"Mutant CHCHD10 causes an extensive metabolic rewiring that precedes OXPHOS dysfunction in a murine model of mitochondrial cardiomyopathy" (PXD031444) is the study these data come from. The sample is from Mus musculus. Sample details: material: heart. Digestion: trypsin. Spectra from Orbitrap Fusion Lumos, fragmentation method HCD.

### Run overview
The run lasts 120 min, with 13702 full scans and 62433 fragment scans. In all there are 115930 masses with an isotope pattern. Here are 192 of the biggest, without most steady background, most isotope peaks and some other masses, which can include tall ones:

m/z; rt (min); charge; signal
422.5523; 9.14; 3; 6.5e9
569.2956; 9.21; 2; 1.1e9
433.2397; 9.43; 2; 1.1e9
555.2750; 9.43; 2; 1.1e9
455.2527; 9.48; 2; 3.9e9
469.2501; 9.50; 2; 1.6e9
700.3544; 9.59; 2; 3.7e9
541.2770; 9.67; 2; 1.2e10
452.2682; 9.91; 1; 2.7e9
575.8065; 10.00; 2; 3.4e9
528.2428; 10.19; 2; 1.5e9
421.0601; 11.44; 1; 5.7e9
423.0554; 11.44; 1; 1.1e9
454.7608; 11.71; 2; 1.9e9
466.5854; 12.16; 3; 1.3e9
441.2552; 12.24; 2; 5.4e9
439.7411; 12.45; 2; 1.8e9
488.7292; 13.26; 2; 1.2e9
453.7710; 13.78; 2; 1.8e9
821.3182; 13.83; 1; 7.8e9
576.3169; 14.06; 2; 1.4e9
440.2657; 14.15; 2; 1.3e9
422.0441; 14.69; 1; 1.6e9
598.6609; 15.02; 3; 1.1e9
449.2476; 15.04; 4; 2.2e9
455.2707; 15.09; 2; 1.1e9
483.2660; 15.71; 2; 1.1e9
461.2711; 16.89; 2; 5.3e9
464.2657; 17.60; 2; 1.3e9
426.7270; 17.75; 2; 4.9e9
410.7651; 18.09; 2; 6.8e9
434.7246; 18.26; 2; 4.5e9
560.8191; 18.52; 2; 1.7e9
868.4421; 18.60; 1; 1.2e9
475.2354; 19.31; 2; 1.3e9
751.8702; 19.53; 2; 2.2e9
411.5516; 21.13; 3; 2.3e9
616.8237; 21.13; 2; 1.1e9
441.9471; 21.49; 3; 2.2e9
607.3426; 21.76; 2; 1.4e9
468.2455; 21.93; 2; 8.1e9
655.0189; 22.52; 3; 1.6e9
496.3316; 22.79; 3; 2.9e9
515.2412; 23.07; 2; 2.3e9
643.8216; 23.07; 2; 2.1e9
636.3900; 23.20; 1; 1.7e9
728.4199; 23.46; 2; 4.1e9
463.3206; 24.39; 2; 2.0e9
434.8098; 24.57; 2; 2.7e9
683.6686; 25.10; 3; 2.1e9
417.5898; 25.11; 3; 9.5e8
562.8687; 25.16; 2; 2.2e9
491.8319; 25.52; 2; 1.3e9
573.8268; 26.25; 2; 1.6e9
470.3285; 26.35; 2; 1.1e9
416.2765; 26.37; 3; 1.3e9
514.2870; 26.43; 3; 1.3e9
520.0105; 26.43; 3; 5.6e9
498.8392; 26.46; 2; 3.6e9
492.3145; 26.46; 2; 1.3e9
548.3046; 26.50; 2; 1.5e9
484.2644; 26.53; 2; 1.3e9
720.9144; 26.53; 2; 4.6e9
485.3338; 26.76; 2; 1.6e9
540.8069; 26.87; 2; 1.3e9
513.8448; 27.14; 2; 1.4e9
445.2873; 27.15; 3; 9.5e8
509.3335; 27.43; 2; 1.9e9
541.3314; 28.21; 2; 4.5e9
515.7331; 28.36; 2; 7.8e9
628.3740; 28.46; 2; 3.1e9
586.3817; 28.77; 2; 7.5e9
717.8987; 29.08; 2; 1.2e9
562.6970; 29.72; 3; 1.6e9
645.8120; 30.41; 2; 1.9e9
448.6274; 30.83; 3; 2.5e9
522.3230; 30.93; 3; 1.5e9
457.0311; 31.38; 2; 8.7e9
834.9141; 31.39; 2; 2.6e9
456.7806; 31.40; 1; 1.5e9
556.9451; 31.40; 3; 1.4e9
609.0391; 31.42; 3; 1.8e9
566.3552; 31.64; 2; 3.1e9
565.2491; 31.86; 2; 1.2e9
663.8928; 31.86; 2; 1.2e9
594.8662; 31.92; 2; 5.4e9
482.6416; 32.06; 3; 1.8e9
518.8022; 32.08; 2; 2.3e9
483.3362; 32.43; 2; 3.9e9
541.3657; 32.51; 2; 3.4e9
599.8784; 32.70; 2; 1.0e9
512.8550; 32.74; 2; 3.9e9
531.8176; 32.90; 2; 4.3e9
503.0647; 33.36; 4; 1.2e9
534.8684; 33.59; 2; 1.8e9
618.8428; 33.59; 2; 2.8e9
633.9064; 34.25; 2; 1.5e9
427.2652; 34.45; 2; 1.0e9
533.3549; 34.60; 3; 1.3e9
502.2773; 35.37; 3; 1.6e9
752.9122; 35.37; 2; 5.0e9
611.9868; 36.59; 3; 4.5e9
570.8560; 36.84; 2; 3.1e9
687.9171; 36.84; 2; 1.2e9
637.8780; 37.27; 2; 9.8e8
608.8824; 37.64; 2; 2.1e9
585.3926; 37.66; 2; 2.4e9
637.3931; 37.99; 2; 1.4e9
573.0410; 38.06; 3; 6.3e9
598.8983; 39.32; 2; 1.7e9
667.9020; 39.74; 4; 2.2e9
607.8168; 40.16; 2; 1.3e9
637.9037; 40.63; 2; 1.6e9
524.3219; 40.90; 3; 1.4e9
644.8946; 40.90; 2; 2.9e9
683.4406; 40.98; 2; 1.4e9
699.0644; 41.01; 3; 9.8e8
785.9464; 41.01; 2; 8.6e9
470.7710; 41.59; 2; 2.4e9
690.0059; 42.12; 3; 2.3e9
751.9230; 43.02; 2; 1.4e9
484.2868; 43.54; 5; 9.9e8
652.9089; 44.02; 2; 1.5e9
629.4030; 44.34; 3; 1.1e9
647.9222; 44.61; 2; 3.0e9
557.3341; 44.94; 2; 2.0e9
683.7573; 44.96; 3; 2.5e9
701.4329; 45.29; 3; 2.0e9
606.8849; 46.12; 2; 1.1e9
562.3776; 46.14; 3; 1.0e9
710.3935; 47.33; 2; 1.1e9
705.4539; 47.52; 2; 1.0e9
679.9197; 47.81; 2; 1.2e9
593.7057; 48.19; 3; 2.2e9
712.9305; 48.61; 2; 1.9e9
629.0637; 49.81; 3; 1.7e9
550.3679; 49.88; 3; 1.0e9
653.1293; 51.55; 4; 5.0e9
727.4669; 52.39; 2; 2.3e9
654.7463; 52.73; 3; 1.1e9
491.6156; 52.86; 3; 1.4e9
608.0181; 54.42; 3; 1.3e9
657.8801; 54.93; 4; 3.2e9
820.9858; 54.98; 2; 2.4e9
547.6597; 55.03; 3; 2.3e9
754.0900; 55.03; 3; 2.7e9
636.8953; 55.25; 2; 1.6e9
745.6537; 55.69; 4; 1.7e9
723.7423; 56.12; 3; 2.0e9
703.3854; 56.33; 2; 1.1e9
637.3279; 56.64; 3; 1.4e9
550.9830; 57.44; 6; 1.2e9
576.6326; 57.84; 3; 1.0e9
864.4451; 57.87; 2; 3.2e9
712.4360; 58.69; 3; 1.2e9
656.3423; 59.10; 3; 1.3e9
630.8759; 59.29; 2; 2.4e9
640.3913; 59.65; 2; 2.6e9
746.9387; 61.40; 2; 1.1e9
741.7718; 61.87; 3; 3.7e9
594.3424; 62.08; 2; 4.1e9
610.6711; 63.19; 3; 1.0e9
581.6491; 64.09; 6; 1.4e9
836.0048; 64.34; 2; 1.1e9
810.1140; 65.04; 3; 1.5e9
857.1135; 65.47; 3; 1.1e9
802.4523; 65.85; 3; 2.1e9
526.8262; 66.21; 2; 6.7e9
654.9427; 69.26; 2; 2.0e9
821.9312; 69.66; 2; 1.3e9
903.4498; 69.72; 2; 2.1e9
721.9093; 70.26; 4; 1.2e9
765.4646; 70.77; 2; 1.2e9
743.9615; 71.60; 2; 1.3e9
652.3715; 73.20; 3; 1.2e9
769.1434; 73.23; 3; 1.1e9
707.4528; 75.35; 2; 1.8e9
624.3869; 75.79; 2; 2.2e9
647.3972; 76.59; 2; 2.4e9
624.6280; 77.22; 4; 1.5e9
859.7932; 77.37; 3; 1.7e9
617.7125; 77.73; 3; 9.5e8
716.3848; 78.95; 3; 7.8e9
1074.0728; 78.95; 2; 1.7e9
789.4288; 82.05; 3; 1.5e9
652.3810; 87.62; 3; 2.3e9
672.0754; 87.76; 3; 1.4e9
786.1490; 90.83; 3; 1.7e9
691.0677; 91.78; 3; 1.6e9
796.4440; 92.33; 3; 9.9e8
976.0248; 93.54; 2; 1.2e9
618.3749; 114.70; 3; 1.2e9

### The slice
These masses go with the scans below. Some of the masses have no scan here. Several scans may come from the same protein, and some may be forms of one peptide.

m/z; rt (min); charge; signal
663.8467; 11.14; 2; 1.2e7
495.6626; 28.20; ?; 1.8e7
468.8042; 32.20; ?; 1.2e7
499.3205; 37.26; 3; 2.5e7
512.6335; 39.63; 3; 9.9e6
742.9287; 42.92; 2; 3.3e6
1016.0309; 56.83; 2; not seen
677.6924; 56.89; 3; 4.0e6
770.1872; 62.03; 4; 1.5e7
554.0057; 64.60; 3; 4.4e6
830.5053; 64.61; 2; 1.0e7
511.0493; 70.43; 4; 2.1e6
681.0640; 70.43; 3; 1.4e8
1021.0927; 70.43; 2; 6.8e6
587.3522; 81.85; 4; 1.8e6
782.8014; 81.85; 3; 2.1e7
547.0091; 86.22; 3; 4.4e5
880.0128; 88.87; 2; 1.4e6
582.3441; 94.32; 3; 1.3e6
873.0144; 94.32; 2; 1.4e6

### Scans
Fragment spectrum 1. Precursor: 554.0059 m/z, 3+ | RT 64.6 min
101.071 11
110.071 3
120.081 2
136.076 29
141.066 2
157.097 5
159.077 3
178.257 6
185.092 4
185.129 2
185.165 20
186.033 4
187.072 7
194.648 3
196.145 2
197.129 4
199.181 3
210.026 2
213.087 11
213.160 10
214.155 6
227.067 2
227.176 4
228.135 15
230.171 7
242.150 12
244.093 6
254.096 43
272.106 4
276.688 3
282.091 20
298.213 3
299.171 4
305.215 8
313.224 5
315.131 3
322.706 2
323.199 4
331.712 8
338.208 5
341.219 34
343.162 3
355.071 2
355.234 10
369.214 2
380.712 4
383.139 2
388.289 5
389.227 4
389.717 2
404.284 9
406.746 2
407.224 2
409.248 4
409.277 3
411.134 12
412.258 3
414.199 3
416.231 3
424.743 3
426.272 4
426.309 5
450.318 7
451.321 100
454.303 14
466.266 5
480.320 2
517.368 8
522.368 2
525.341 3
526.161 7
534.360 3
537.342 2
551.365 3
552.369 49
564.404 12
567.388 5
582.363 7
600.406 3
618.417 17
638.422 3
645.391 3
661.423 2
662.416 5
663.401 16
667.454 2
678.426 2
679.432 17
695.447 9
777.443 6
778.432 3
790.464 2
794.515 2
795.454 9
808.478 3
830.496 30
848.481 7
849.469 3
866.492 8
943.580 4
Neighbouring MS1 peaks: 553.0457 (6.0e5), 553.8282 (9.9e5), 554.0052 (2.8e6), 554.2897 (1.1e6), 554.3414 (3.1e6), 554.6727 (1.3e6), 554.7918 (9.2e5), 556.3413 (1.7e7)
Rank 1: IVQLLAGVADQTK[TMTpro]
Confidence in the match: 99%
Other candidates: none found
Protein: Electrogenic aspartate/glutamate antiporter SLC25A12, mitochondrial (Slc25a12, Q8BH59)
Fragment annotation: 451.321 -> y1 | 552.369 -> y2 | 341.219 -> b3 | 185.165 -> a2 | 663.401 -> y3-NH3 | 228.135 -> VQ internal | 454.303 -> b4 | 242.150 -> QL internal | 101.071 -> imm(Q) | 213.160 -> b2 | 355.234 -> QLL internal | 695.447 -> b7 | 795.454 -> y4 | 331.712 -> y3-H2O++ | 866.492 -> y5 | 305.215 -> whole tag | 187.072 -> AD internal | 848.481 -> y5-H2O | 244.093 -> DQ internal | 777.443 -> y4-H2O | 214.155 -> QL-CO internal | 662.416 -> y3-H2O | 426.309 -> a4 | 567.388 -> b5 | 157.097 -> GV internal | 313.224 -> a3 | 227.176 -> LL internal | 426.272 -> QLLA internal | 389.227 -> y4-H2O++ | 299.171 -> AGVA internal | 424.743 -> y5-H2O++ | 276.688 -> y2++ | 414.199 -> VADQ internal | 638.422 -> b6 | 778.432 -> y4-NH3 | 343.162 -> GVAD internal | 199.181 -> LL-CO internal | 849.469 -> y5-NH3 | 298.213 -> LLA internal | 159.077 -> AD-CO internal | 315.131 -> ADQ internal | 534.360 -> y2-H2O | 667.454 -> a7 | 389.717 -> y4-NH3++ | 678.426 -> b7-NH3 | 185.129 -> LA internal | 794.515 -> b8

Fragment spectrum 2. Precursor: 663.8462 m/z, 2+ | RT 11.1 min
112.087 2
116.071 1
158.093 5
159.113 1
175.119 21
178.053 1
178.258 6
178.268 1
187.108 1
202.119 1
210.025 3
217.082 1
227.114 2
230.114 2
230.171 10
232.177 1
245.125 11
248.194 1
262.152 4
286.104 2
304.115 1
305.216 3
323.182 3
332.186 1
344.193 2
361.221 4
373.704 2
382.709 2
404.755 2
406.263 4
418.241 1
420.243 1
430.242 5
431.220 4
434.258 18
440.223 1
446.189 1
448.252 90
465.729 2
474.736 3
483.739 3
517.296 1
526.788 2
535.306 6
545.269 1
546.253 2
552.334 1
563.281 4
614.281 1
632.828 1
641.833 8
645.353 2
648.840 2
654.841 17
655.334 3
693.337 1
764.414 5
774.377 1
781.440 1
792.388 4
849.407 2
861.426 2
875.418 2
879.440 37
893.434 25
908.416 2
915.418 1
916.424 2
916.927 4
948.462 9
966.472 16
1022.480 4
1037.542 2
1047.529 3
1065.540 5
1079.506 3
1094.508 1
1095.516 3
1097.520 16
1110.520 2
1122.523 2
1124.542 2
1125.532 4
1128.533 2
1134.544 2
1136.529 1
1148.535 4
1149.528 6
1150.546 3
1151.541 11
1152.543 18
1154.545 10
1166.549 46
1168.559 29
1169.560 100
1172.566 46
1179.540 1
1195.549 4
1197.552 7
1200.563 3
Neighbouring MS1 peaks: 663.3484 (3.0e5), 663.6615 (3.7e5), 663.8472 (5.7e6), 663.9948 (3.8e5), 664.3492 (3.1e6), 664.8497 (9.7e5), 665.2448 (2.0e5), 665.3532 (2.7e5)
Rank 1: [TMTpro]-ETQTDSVSR
Confidence in the match: 99%
Other candidates: none found
Protein: Protein phosphatase 1 regulatory subunit 12A (Ppp1r12a, Q9DBR7)
Fragment annotation: 448.252 -> y4 | 879.440 -> b5 | 893.434 -> y8 | 175.119 -> y1 | 434.258 -> b1 | 654.841 -> precursor-H2O++ | 966.472 -> b6 | 245.125 -> y2-NH3 | 948.462 -> b6-H2O | 535.306 -> b2 | 1065.540 -> b7 | 764.414 -> b4 | 158.093 -> y1-NH3 | 430.242 -> y4-H2O | 792.388 -> y7 | 563.281 -> y5 | 262.152 -> y2 | 406.263 -> a1 | 361.221 -> y3 | 1047.529 -> b7-H2O | 305.216 -> whole tag | 655.334 -> precursor-NH3++ | 1037.542 -> a7 | 112.087 -> imm(R-NH3) | 230.114 -> TQ internal | 875.418 -> y8-H2O | 546.253 -> y5-NH3 | 286.104 -> TDS-H2O internal | 344.193 -> y3-NH3 | 645.353 -> b3-H2O | 861.426 -> b5-H2O | 446.189 -> TQTD internal | 202.119 -> TQ-CO internal | 517.296 -> b2-H2O | 217.082 -> TD internal | 545.269 -> y5-H2O | 304.115 -> TDS internal | 187.108 -> SV internal | 774.377 -> y7-H2O | 159.113 -> SV-CO internal

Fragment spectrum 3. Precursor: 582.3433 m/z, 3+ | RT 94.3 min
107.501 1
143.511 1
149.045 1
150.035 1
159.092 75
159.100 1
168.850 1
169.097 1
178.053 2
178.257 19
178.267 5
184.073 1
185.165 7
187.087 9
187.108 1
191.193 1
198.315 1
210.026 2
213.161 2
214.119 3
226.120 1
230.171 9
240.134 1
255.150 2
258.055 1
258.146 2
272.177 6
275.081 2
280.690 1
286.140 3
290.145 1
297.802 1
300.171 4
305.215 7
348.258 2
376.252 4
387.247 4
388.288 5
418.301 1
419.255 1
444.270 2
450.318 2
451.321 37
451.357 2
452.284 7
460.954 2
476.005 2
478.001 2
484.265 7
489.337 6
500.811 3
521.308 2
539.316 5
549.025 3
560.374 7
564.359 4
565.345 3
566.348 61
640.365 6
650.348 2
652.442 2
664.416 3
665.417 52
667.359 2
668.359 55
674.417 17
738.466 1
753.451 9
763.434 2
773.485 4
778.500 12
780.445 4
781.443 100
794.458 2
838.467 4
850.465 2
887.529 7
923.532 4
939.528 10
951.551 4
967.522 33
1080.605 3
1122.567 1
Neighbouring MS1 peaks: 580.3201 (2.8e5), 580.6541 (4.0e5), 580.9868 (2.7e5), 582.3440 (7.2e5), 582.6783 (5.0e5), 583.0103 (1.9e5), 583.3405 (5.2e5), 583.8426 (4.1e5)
Rank 1: [TMTpro]-FSELWIVDK[TMTpro]
Confidence in the match: 99%
Other candidates: none found
Protein: Antiviral innate immune response receptor RIG-I (Rigi, Q6Q899)
Fragment annotation: 781.443 -> b4 | 159.092 -> imm(W) | 566.348 -> y2 | 668.359 -> b3 | 665.417 -> y3 | 451.321 -> y1 | 967.522 -> b5 | 778.500 -> y4 | 939.528 -> a5 | 753.451 -> a4 | 452.284 -> b1 | 305.215 -> whole tag | 185.165 -> IV-CO internal | 640.365 -> a3 | 272.177 -> LW-CO internal | 539.316 -> b2 | 300.171 -> LW internal | 1080.605 -> b6 | 521.308 -> b2-H2O | 763.434 -> b4-H2O | 650.348 -> b3-H2O | 213.161 -> IV internal

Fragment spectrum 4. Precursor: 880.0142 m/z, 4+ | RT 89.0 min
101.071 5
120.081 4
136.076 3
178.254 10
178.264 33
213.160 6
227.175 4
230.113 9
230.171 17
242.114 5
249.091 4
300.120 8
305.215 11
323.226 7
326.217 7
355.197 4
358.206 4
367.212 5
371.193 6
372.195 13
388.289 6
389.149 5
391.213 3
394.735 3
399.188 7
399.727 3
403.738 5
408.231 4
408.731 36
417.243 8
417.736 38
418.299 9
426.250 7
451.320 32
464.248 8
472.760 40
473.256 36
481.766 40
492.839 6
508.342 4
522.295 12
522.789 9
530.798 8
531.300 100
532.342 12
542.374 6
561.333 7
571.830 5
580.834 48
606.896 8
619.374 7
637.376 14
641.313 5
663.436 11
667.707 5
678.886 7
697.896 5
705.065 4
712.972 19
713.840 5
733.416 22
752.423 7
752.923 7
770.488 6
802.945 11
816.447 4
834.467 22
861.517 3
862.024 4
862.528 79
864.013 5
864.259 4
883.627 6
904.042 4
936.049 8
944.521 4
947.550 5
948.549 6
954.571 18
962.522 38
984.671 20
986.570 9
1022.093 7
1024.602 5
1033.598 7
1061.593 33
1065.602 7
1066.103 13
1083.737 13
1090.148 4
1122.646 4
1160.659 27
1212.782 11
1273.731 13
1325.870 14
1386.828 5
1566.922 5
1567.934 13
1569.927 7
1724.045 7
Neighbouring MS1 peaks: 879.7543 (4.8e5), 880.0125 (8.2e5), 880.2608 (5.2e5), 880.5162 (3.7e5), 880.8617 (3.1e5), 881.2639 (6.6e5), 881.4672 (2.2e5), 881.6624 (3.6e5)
Rank 1: unassigned

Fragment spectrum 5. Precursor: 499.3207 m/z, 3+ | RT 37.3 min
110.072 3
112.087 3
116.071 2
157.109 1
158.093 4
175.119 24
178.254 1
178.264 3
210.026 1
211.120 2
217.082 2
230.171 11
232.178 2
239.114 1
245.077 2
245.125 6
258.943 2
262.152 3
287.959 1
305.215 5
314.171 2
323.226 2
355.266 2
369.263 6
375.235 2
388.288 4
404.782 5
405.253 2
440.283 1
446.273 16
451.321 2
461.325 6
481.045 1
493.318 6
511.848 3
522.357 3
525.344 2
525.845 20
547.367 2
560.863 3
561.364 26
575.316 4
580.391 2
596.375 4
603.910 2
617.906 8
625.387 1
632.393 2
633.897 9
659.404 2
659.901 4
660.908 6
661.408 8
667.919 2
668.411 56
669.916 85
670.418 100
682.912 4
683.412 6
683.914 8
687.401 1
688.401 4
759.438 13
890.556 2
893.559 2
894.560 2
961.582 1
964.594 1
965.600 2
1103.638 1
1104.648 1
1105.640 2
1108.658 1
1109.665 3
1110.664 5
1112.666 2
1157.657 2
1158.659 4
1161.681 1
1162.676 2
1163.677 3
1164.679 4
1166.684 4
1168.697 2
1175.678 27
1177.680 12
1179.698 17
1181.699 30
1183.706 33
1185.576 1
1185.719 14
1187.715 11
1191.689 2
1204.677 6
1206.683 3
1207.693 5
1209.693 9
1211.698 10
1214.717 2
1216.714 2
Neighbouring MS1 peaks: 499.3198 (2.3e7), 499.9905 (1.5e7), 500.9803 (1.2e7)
Rank 1: [TMTpro]-K[TMTpro]ALEAISR
Confidence in the match: 99%
Other candidates: none found
Protein: Medium-chain acyl-CoA ligase ACSF2, mitochondrial (Acsf2, Q8VCW8)
Fragment annotation: 561.364 -> b5++ | 175.119 -> y1 | 525.845 -> b4++ | 446.273 -> y4 | 759.438 -> y7 | 617.906 -> b6++ | 493.318 -> precursor-H2O+++ | 245.125 -> y2-NH3 | 461.325 -> b3++ | 369.263 -> b1++ | 305.215 -> whole tag | 404.782 -> b2++ | 575.316 -> y5 | 688.401 -> y6 | 158.093 -> y1-NH3 | 262.152 -> y2 | 112.087 -> imm(R-NH3) | 314.171 -> ALE internal | 375.235 -> y3 | 157.109 -> y1-H2O

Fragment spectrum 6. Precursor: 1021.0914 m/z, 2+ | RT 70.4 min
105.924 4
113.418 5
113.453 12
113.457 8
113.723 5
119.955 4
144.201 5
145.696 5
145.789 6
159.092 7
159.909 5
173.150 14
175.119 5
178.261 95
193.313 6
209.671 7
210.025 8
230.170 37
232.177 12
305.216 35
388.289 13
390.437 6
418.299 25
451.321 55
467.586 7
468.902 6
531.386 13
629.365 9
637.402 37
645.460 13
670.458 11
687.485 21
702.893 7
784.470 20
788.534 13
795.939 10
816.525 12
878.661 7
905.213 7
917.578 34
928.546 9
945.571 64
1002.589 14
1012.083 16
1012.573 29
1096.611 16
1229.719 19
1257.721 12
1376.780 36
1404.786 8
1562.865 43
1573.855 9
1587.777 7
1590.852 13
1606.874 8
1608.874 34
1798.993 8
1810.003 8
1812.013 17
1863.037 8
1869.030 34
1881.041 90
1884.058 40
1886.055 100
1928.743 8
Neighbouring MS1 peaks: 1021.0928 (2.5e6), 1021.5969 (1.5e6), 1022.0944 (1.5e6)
Rank 1: [TMTpro]-ILREEGPSAFWK[TMTpro]
Confidence in the match: 99%
Other candidates: none found
Protein: Electrogenic aspartate/glutamate antiporter SLC25A12, mitochondrial (Slc25a12, Q8BH59)
Fragment annotation: 945.571 -> b5 | 451.321 -> y1 | 1562.865 -> a11 | 637.402 -> y2 | 1376.780 -> a10 | 305.216 -> whole tag | 917.578 -> a5 | 1012.573 -> precursor-NH3++ | 418.299 -> b1 | 687.485 -> b3 | 784.470 -> y3 | 1229.719 -> a9 | 1096.611 -> y7 | 1012.083 -> precursor-H2O++ | 1002.589 -> b6 | 531.386 -> b2 | 788.534 -> a4 | 1590.852 -> b11 | 816.525 -> b4 | 1257.721 -> b9 | 670.458 -> b3-NH3 | 795.939 -> b11++ | 928.546 -> b5-NH3 | 1573.855 -> b11-NH3 | 629.365 -> b9++ | 1404.786 -> b10 | 1606.874 -> y11-NH3 | 702.893 -> b10++ | 159.092 -> imm(W)

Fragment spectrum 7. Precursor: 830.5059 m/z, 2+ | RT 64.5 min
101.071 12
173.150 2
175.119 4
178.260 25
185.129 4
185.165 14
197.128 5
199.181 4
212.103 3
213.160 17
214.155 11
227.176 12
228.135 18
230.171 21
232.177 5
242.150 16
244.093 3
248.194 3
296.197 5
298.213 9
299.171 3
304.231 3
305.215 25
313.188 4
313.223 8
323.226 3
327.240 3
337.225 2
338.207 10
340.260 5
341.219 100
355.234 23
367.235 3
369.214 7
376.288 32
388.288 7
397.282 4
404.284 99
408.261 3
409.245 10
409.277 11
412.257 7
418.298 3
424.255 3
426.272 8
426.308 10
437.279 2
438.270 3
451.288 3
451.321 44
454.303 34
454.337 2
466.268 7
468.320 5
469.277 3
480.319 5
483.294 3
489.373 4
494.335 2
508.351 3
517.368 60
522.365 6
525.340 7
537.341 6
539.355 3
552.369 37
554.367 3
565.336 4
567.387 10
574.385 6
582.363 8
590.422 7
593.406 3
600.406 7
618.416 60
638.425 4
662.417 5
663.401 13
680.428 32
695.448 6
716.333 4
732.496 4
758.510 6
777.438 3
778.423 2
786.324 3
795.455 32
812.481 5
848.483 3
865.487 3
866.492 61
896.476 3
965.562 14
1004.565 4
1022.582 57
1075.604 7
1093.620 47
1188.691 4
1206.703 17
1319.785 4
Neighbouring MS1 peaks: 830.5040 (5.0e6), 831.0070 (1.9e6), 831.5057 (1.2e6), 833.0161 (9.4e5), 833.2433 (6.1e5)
Same neutral mass as scan 1, in a different charge state and at about the same time. Shared peaks include scan 1's b4, b5, b6, b7, y1, y2, y4 and y5.
Rank 1: IVQLLAGVADQTK[TMTpro]
Confidence in the match: 99%
Other candidates: none found
Protein: Electrogenic aspartate/glutamate antiporter SLC25A12, mitochondrial (Slc25a12, Q8BH59)
Fragment annotation: 341.219 -> b3 | 866.492 -> y5 | 1022.582 -> y7 | 1093.620 -> y8 | 451.321 -> y1 | 552.369 -> y2 | 454.303 -> b4 | 680.428 -> y3 | 795.455 -> y4 | 305.215 -> whole tag | 355.234 -> QLL internal | 228.135 -> VQ internal | 1206.703 -> y9 | 213.160 -> b2 | 242.150 -> QL internal | 965.562 -> y6 | 185.165 -> a2 | 663.401 -> y3-NH3 | 227.176 -> LL internal | 101.071 -> imm(Q) | 214.155 -> QL-CO internal | 426.308 -> a4 | 567.387 -> b5 | 298.213 -> LLA internal | 426.272 -> QLLA internal | 313.223 -> a3 | 1075.604 -> y8-H2O | 695.448 -> b7 | 662.417 -> y3-H2O | 1188.691 -> y9-H2O | 199.181 -> LL-CO internal | 185.129 -> LA internal | 638.425 -> b6 | 1319.785 -> y10 | 1004.565 -> y7-H2O | 299.171 -> AGVA internal | 848.483 -> y5-H2O | 244.093 -> DQ internal | 777.438 -> y4-H2O | 437.279 -> b4-NH3 | 778.423 -> y4-NH3

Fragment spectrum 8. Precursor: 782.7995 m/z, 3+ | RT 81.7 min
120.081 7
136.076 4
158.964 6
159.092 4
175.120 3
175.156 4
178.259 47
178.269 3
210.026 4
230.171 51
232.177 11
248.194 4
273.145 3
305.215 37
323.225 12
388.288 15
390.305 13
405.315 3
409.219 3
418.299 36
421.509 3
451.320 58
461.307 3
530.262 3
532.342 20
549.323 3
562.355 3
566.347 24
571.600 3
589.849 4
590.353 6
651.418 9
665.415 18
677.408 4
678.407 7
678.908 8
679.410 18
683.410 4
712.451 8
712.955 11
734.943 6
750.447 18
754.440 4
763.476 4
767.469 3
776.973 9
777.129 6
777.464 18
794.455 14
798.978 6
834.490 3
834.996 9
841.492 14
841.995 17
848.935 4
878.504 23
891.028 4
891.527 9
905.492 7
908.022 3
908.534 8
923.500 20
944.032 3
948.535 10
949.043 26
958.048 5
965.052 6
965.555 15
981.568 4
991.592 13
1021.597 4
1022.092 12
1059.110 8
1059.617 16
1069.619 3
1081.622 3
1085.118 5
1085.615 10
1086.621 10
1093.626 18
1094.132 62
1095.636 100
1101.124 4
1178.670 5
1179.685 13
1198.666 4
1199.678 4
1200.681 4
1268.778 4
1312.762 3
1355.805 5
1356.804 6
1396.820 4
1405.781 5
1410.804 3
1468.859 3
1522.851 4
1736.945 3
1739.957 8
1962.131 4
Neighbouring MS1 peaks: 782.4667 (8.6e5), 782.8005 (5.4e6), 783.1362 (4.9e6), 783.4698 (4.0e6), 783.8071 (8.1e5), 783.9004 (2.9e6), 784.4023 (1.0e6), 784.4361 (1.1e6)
Rank 1: [TMTpro]-LNFAQLK[TMTpro]EEVDK[TMTpro]
Confidence in the match: 99%
Other candidates: none found
Protein: Medium-chain acyl-CoA ligase ACSF2, mitochondrial (Acsf2, Q8VCW8)
Fragment annotation: 451.320 -> y1 | 305.215 -> whole tag | 418.299 -> b1 | 566.347 -> y2 | 878.504 -> b5 | 923.500 -> y5 | 532.342 -> b2 | 750.447 -> b4 | 679.410 -> b3 | 665.415 -> y3 | 841.995 -> b9++ M+1 | 794.455 -> y4 | 841.492 -> b9++ | 390.305 -> a1 | 991.592 -> b6 | 712.955 -> b7++ M+1 | 948.535 -> b11++ | 776.973 -> b8++ | 651.418 -> a3 | 678.908 -> y6++ M+1 | 712.451 -> b7++ | 120.081 -> imm(F) | 678.407 -> y6++ | 905.492 -> y5-H2O | 777.129 -> precursor-NH3+++ | 1356.804 -> y6 M+1 | 734.943 -> y7++ | 965.052 -> y11++ | 798.978 -> y8++ | 1355.805 -> y6 | 891.028 -> b10++ | 834.490 -> y9++ | 908.022 -> y10++ | 549.323 -> y2-NH3

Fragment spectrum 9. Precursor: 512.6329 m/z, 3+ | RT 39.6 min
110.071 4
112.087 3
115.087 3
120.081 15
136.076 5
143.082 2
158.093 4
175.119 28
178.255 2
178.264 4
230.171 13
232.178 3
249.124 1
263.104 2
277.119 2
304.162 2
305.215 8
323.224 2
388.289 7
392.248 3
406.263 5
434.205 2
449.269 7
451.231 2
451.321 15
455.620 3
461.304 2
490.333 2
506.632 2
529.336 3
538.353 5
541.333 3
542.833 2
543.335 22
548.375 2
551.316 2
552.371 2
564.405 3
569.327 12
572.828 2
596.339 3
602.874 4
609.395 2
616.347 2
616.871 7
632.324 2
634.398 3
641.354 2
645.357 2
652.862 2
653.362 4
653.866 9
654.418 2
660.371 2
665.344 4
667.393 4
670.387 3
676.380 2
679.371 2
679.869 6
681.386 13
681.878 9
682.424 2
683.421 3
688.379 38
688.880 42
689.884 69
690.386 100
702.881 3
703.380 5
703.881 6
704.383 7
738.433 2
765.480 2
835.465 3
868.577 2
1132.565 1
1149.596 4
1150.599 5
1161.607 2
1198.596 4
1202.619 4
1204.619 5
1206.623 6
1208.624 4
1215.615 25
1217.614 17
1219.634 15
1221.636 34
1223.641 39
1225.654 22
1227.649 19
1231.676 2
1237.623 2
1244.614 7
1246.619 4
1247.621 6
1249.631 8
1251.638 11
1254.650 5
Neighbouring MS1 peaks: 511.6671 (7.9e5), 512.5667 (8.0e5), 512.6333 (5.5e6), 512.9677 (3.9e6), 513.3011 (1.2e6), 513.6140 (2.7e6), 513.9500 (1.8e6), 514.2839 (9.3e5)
Rank 1: [TMTpro]-SGFGK[TMTpro]FER
Confidence in the match: 90%
Other candidates: none found
Protein: Putative ATP-dependent RNA helicase Pl10 (D1Pas1, P16381) (or a close relative)
Fragment annotation: 175.119 -> y1 | 543.335 -> b5++ | 120.081 -> imm(F) | 681.386 -> b7++ | 305.215 -> whole tag | 616.871 -> b6++ | 449.269 -> b2 | 653.362 -> b4 | 158.093 -> y1-NH3 | 596.339 -> b3 | 392.248 -> b1 | 112.087 -> imm(R-NH3) | 572.828 -> y7++ | 506.632 -> precursor-H2O+++ | 434.205 -> y3-NH3 | 304.162 -> y2 | 451.231 -> y3

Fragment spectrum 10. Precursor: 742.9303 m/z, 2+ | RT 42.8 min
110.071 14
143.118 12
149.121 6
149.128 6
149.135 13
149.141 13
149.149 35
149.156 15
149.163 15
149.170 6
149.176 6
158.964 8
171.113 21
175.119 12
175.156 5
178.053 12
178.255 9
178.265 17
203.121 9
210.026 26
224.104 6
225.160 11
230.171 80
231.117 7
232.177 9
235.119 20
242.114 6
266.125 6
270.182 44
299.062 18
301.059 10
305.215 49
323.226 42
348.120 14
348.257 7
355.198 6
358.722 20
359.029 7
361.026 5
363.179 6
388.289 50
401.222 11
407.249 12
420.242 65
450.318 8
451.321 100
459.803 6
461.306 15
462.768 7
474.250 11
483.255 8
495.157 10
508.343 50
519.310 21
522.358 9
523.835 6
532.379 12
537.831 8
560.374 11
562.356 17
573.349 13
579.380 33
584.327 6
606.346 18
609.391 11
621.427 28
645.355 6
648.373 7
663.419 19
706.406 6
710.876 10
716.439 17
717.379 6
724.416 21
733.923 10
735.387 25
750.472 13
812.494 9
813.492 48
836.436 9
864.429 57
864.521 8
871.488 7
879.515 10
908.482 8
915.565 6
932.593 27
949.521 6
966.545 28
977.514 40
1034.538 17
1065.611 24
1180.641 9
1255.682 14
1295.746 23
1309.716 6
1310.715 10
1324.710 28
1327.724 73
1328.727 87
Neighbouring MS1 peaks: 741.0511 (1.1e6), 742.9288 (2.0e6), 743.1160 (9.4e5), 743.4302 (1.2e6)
Rank 1: [TMTpro]-DVSEELGK[TMTpro]
Confidence in the match: 99%
Other candidates: none found
Protein: Antiviral innate immune response receptor RIG-I (Rigi, Q6Q899)
Fragment annotation: 451.321 -> y1 | 420.242 -> b1 | 864.429 -> b5 | 508.343 -> y2 | 305.215 -> whole tag | 977.514 -> b6 | 966.545 -> y6 | 621.427 -> y3 | 735.387 -> b4 | 1065.611 -> y7 | 519.310 -> b2 | 606.346 -> b3 | 1034.538 -> b7 | 750.472 -> y4 | 733.923 -> precursor-H2O++ | 879.515 -> y5 | 836.436 -> a5 | 717.379 -> b4-H2O | 949.521 -> y6-NH3

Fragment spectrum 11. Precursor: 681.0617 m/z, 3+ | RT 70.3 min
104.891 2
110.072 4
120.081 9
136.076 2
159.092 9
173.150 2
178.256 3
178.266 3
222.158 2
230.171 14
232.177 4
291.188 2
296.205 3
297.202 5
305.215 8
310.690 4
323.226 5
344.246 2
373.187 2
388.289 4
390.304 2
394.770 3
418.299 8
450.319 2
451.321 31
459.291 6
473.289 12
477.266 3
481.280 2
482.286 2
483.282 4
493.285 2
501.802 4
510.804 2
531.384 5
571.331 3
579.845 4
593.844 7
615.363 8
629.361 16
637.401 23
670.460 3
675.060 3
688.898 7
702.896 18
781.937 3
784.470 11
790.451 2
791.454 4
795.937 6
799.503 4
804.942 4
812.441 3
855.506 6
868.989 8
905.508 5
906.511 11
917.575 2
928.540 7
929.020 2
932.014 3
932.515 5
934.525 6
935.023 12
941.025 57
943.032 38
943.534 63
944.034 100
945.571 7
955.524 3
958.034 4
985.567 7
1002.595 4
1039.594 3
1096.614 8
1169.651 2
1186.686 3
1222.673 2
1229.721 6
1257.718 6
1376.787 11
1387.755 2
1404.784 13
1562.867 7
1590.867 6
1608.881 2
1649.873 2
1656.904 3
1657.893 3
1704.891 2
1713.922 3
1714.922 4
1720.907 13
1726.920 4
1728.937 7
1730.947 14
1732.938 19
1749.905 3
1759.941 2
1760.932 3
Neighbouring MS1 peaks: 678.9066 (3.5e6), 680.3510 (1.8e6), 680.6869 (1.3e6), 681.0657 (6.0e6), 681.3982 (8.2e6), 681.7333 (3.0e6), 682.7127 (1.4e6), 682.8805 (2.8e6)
The same neutral mass as scan 6, in a different charge state and at about the same time. The peaks in common include that scan's b10, b10++, b11, b11++, y1, y2, y3 and y7.
Rank 1: [TMTpro]-ILREEGPSAFWK[TMTpro]
Confidence in the match: 99%
Other candidates: none found
Protein: Electrogenic aspartate/glutamate antiporter SLC25A12, mitochondrial (Slc25a12, Q8BH59)
Fragment annotation: 451.321 -> y1 | 637.401 -> y2 | 702.896 -> b10++ | 629.361 -> b9++ | 1404.784 -> b10 | 473.289 -> b5++ | 784.470 -> y3 | 1376.787 -> a10 | 159.092 -> imm(W) | 120.081 -> imm(F) | 305.215 -> whole tag | 418.299 -> b1 | 1096.614 -> y7 | 593.844 -> b8++ | 1562.867 -> a11 | 985.567 -> b6-NH3 | 945.571 -> b5 | 928.540 -> b5-NH3 | 1229.721 -> a9 | 795.937 -> b11++ | 1257.718 -> b9 | 855.506 -> y4 | 1590.867 -> b11 | 531.384 -> b2 | 799.503 -> b4-NH3 | 310.690 -> y2-NH3++ | 1002.595 -> b6 | 501.802 -> b6++ | 1039.594 -> y6 | 1186.686 -> b8 | 812.441 -> y11++ | 670.460 -> b3-NH3 | 675.060 -> precursor-H2O+++ | 493.285 -> b6-NH3++ | 344.246 -> b3++ | 1169.651 -> b8-NH3 | 390.304 -> a1 | 1387.755 -> b10-NH3 | 917.575 -> a5

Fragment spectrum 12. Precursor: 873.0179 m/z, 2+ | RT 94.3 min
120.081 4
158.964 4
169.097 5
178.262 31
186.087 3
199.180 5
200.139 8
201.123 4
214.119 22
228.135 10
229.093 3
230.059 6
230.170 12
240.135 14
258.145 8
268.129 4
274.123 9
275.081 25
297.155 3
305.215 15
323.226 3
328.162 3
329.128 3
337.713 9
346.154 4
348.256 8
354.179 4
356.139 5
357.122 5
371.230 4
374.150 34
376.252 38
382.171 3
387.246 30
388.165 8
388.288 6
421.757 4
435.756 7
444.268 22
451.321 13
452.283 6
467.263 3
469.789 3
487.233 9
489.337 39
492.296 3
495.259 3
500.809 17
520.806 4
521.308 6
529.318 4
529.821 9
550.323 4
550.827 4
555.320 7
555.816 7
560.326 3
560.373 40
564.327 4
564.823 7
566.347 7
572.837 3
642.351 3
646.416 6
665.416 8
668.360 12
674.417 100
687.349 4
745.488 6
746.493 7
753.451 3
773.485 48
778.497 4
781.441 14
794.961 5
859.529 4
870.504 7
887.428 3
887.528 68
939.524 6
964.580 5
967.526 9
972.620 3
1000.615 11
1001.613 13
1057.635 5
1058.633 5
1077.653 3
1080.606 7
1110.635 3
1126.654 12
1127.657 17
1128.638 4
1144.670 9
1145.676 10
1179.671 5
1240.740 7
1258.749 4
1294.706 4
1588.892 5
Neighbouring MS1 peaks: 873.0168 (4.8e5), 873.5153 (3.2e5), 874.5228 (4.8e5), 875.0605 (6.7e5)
The same neutral mass as scan 3, in a different charge state and at about the same time. The peaks in common include scan 3's b3, b4, b5, b6, y1, y2, y3 and y4.
Rank 1: [TMTpro]-FSELWIVDK[TMTpro]
Confidence in the match: 90%
Other candidates: none found
Protein: Antiviral innate immune response receptor RIG-I (Rigi, Q6Q899)
Fragment annotation: 305.215 -> whole tag | 781.441 -> b4 | 451.321 -> y1 | 668.360 -> b3 | 967.526 -> b5 | 665.416 -> y3 | 566.347 -> y2 | 1080.606 -> b6 | 452.283 -> b1 | 521.308 -> b2-H2O | 939.524 -> a5 | 1179.671 -> b7 | 964.580 -> y5 | 778.497 -> y4 | 120.081 -> imm(F) | 1294.706 -> b8 | 753.451 -> a4 | 1077.653 -> y6

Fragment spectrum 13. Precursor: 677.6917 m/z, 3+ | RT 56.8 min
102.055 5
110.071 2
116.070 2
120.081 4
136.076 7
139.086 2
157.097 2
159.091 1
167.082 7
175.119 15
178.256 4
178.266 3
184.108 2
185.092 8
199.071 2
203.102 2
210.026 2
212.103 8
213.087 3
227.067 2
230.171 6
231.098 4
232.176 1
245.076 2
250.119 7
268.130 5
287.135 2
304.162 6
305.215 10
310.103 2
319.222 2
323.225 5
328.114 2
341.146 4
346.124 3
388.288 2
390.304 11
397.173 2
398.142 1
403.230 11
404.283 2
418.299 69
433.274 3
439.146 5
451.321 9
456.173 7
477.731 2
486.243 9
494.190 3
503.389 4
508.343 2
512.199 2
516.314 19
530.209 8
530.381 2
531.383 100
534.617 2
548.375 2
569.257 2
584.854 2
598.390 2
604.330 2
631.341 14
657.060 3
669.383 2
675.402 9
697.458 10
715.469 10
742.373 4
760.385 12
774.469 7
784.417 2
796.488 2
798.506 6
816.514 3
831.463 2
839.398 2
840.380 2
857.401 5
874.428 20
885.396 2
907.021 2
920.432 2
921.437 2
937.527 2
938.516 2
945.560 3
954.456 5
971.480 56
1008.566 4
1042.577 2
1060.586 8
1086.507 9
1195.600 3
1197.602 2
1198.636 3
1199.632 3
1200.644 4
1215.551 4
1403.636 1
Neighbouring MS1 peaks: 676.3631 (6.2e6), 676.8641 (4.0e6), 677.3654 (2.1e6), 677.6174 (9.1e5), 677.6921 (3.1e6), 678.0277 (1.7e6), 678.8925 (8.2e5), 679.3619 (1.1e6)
Rank 1: [TMTpro]-IIPSTEDPNEDIVER
Confidence in the match: 99%
Other candidates: none found
Protein: Immunoglobulin J chain (Jchain, P01592)
Fragment annotation: 531.383 -> b2 | 418.299 -> b1 | 971.480 -> y8 | 874.428 -> y7 | 516.314 -> y4 | 175.119 -> y1 | 631.341 -> y5 | 760.385 -> y6 | 403.230 -> y3 | 390.304 -> a1 | 305.215 -> whole tag | 715.469 -> b4 | 697.458 -> b4-H2O | 1086.507 -> y9 | 486.243 -> y8++ | 1060.586 -> b7 | 212.103 -> PN internal | 530.209 -> PSTED internal | 185.092 -> PS internal | 456.173 -> EDPN internal | 167.082 -> PS-H2O internal | 304.162 -> y2 | 798.506 -> b5-H2O | 102.055 -> imm(E) | 954.456 -> y8-NH3 | 857.401 -> y7-NH3 | 503.389 -> a2 | 341.146 -> PNE internal | 742.373 -> y6-H2O | 231.098 -> TE internal | 1215.551 -> y10 | 816.514 -> b5 | 346.124 -> TED internal | 213.087 -> DP internal | 945.560 -> b6 | 245.076 -> ED internal | 328.114 -> TED-H2O internal | 569.257 -> PNEDI internal | 203.102 -> TE-CO internal | 477.731 -> y8-NH3++ | 157.097 -> PS-CO internal | 287.135 -> y2-NH3 | 184.108 -> PN-CO internal | 1042.577 -> b7-H2O | 227.067 -> ED-H2O internal | 1403.636 -> y12

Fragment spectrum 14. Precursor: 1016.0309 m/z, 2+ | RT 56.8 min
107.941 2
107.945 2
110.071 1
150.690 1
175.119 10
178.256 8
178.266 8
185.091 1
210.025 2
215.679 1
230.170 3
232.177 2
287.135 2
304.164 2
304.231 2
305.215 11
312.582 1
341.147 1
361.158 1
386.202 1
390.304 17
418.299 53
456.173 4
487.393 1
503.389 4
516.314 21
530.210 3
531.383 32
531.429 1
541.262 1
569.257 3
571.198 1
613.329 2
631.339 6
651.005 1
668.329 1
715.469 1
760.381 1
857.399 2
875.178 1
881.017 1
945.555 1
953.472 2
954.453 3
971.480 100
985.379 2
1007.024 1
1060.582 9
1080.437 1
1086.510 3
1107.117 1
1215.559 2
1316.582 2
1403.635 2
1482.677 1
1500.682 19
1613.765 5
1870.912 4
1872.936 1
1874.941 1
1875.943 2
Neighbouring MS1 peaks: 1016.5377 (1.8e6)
Same neutral mass as scan 13, in a different charge state and at about the same time. The peaks in common include that scan's y2, y4, y5, y6, y8, y9, y10 and y12.
Rank 1: [TMTpro]-IIPSTEDPNEDIVER
Confidence in the match: 99%
Other candidates: none found
Protein: Immunoglobulin J chain (Jchain, P01592)
Fragment annotation: 971.480 -> y8 | 418.299 -> b1 | 531.383 -> b2 | 516.314 -> y4 | 1500.682 -> y13 | 390.304 -> a1 | 305.215 -> whole tag | 175.119 -> y1 | 1060.582 -> b7 | 631.339 -> y5 | 1613.765 -> y14 | 503.389 -> a2 | 456.173 -> EDPN internal | 530.210 -> PSTED internal | 954.453 -> y8-NH3 | 1086.510 -> y9 | 569.257 -> PNEDI internal | 857.399 -> y7-NH3 | 304.164 -> y2 | 1215.559 -> y10 | 953.472 -> y8-H2O | 613.329 -> y5-H2O | 287.135 -> y2-NH3 | 1316.582 -> y11 | 1403.635 -> y12 | 945.555 -> b6 | 1007.024 -> precursor-H2O++ | 760.381 -> y6 | 341.147 -> PNE internal | 715.469 -> b4 | 185.091 -> PS internal | 386.202 -> y3-NH3 | 1482.677 -> y13-H2O | 668.329 -> PNEDIV internal

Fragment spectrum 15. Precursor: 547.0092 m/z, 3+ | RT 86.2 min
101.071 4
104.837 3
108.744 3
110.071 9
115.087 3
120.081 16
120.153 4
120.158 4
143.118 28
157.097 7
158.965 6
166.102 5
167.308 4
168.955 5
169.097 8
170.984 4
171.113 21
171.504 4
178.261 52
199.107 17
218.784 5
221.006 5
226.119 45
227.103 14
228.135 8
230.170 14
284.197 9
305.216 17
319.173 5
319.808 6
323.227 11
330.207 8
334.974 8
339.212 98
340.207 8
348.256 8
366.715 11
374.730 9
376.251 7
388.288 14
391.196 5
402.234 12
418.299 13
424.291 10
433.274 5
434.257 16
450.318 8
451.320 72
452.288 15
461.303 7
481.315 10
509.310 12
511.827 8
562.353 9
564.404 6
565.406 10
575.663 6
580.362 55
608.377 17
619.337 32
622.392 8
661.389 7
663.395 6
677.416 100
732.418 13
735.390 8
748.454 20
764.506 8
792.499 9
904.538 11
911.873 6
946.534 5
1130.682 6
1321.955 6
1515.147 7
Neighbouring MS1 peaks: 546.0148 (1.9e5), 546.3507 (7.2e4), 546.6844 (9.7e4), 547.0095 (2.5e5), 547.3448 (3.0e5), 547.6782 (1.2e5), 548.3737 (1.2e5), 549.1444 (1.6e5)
Rank 1: GLIPQLIGVAPEK[TMTpro]
Confidence in the match: 65%
Other candidates: GLLPQLLGVAPEK[TMTpro] (35%)
Protein: Electrogenic aspartate/glutamate antiporter SLC25A12, mitochondrial (Slc25a12, Q8BH59) (or a close relative)
Fragment annotation (best match): 677.416 -> y3 | 339.212 -> y3++ | 451.320 -> y1 | 580.362 -> y2 | 226.119 -> PQ internal | 143.118 -> a2 | 171.113 -> b2 | 748.454 -> y4 | 305.216 -> whole tag | 199.107 -> PE-CO internal | 608.377 -> PQLIGV internal | 452.288 -> LIPQ internal | 227.103 -> PE internal | 509.310 -> b5 | 904.538 -> y6 | 481.315 -> a5 | 792.499 -> b8 | 562.353 -> y2-H2O | 374.730 -> y4++ | 284.197 -> b3 | 169.097 -> AP internal | 330.207 -> y3-H2O++ | 764.506 -> a8 | 622.392 -> b6 | 228.135 -> GVA internal | 157.097 -> GV internal | 101.071 -> imm(Q)

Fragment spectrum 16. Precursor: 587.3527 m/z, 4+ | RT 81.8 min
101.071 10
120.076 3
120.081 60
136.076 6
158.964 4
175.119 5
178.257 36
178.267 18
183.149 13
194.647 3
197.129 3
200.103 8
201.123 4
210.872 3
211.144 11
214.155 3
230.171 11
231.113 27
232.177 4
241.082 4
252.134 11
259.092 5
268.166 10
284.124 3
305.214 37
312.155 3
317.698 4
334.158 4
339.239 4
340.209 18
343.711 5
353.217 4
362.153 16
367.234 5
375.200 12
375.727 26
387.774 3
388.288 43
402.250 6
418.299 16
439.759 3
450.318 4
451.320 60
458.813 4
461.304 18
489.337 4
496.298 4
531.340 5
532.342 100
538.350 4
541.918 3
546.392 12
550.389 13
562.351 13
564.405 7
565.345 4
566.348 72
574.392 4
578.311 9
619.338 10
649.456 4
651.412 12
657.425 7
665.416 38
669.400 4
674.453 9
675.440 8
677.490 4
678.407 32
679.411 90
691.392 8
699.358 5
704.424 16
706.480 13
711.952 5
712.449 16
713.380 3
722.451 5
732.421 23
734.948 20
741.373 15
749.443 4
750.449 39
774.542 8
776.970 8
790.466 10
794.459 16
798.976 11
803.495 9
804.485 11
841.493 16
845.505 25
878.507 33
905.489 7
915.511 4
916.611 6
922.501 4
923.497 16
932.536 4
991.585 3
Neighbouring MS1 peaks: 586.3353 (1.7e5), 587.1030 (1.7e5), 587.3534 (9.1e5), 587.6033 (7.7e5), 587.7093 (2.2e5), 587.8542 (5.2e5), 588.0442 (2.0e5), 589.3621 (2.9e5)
The same neutral mass as scan 8, at another charge and at about the same time. Shared peaks include scan 8's y1, y2, y3, y4, y5, y6++, y7++ and y8++.
Rank 1: [TMTpro]-LNFAQLK[TMTpro]EEVDK[TMTpro]
Confidence in the match: 99%
Other candidates: none found
Protein: Medium-chain acyl-CoA ligase ACSF2, mitochondrial (Acsf2, Q8VCW8)
Fragment annotation: 532.342 -> b2 | 679.411 -> b3 | 566.348 -> y2 | 120.081 -> imm(F) | 451.320 -> y1 | 750.449 -> b4 | 665.416 -> y3 | 305.214 -> whole tag | 878.507 -> b5 | 678.407 -> y6++ | 734.948 -> y7++ | 923.497 -> y5 | 794.459 -> y4 | 841.493 -> b9++ | 712.449 -> b7++ | 418.299 -> b1 | 562.351 -> K[TMTpro]E internal | 651.412 -> a3 | 546.392 -> LK[TMTpro] internal | 804.485 -> LK[TMTpro]EE internal | 798.976 -> y8++ | 790.466 -> y8-NH3++ | 101.071 -> imm(Q) | 803.495 -> QLK[TMTpro]E internal | 674.453 -> QLK[TMTpro] internal | 776.970 -> b8++ | 691.392 -> K[TMTpro]EE internal | 200.103 -> AQ internal | 675.440 -> LK[TMTpro]E internal | 905.489 -> y5-H2O | 657.425 -> LK[TMTpro]E-H2O internal | 722.451 -> a4 | 259.092 -> EE internal | 669.400 -> y6-H2O++ | 241.082 -> EE-H2O internal | 991.585 -> b6
Looks chimeric with: [TMTpro]-SGEYPFPLIK[TMTpro] (3+, m/z 587.02): 564.405 -> y2 | 578.311 -> b3 | 677.490 -> y3 | 741.373 -> b4 | 774.542 -> y4

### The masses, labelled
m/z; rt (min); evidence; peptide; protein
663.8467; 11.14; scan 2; [TMTpro]-ETQTDSVSR; Ppp1r12a
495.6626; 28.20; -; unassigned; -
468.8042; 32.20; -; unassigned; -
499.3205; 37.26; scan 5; [TMTpro]-K[TMTpro]ALEAISR; Acsf2
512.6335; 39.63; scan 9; [TMTpro]-SGFGK[TMTpro]FER; D1Pas1 (or a close relative)
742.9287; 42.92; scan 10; [TMTpro]-DVSEELGK[TMTpro]; Rigi
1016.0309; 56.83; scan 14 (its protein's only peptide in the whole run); [TMTpro]-IIPSTEDPNEDIVER; Jchain (rests on one peptide)
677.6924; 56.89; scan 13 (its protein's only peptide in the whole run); [TMTpro]-IIPSTEDPNEDIVER; Jchain (rests on one peptide)
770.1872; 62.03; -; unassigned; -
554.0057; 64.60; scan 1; IVQLLAGVADQTK[TMTpro]; Slc25a12
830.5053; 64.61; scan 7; IVQLLAGVADQTK[TMTpro]; Slc25a12
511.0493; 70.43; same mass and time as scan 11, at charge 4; [TMTpro]-ILREEGPSAFWK[TMTpro]; Slc25a12
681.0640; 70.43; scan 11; [TMTpro]-ILREEGPSAFWK[TMTpro]; Slc25a12
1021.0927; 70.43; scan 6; [TMTpro]-ILREEGPSAFWK[TMTpro]; Slc25a12
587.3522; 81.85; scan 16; [TMTpro]-LNFAQLK[TMTpro]EEVDK[TMTpro]; Acsf2
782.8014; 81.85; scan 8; [TMTpro]-LNFAQLK[TMTpro]EEVDK[TMTpro]; Acsf2
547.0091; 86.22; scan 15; GLIPQLIGVAPEK[TMTpro] (I or L uncertain); Slc25a12 (or a close relative)
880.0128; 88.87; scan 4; unassigned; -
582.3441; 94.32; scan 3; [TMTpro]-FSELWIVDK[TMTpro]; Rigi
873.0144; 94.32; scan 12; [TMTpro]-FSELWIVDK[TMTpro]; Rigi

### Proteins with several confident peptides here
- Scans 1, 6, 7, 11 and 15: 3 peptides of Electrogenic aspartate/glutamate antiporter SLC25A12, mitochondrial (Slc25a12, Q8BH59). These scans cover residues 56-68, 391-403 and 567-578 of its 677 residues. 1 of the peptides could also come from a close relative.
- Scans 3, 10 and 12: 2 peptides of Antiviral innate immune response receptor RIG-I (Rigi, Q6Q899). These scans cover residues 182-190 and 489-496 of its 926 residues.
- Scans 5, 8 and 16: 2 peptides of Medium-chain acyl-CoA ligase ACSF2, mitochondrial (Acsf2, Q8VCW8). These scans cover residues 100-111 and 340-347 of its 615 residues.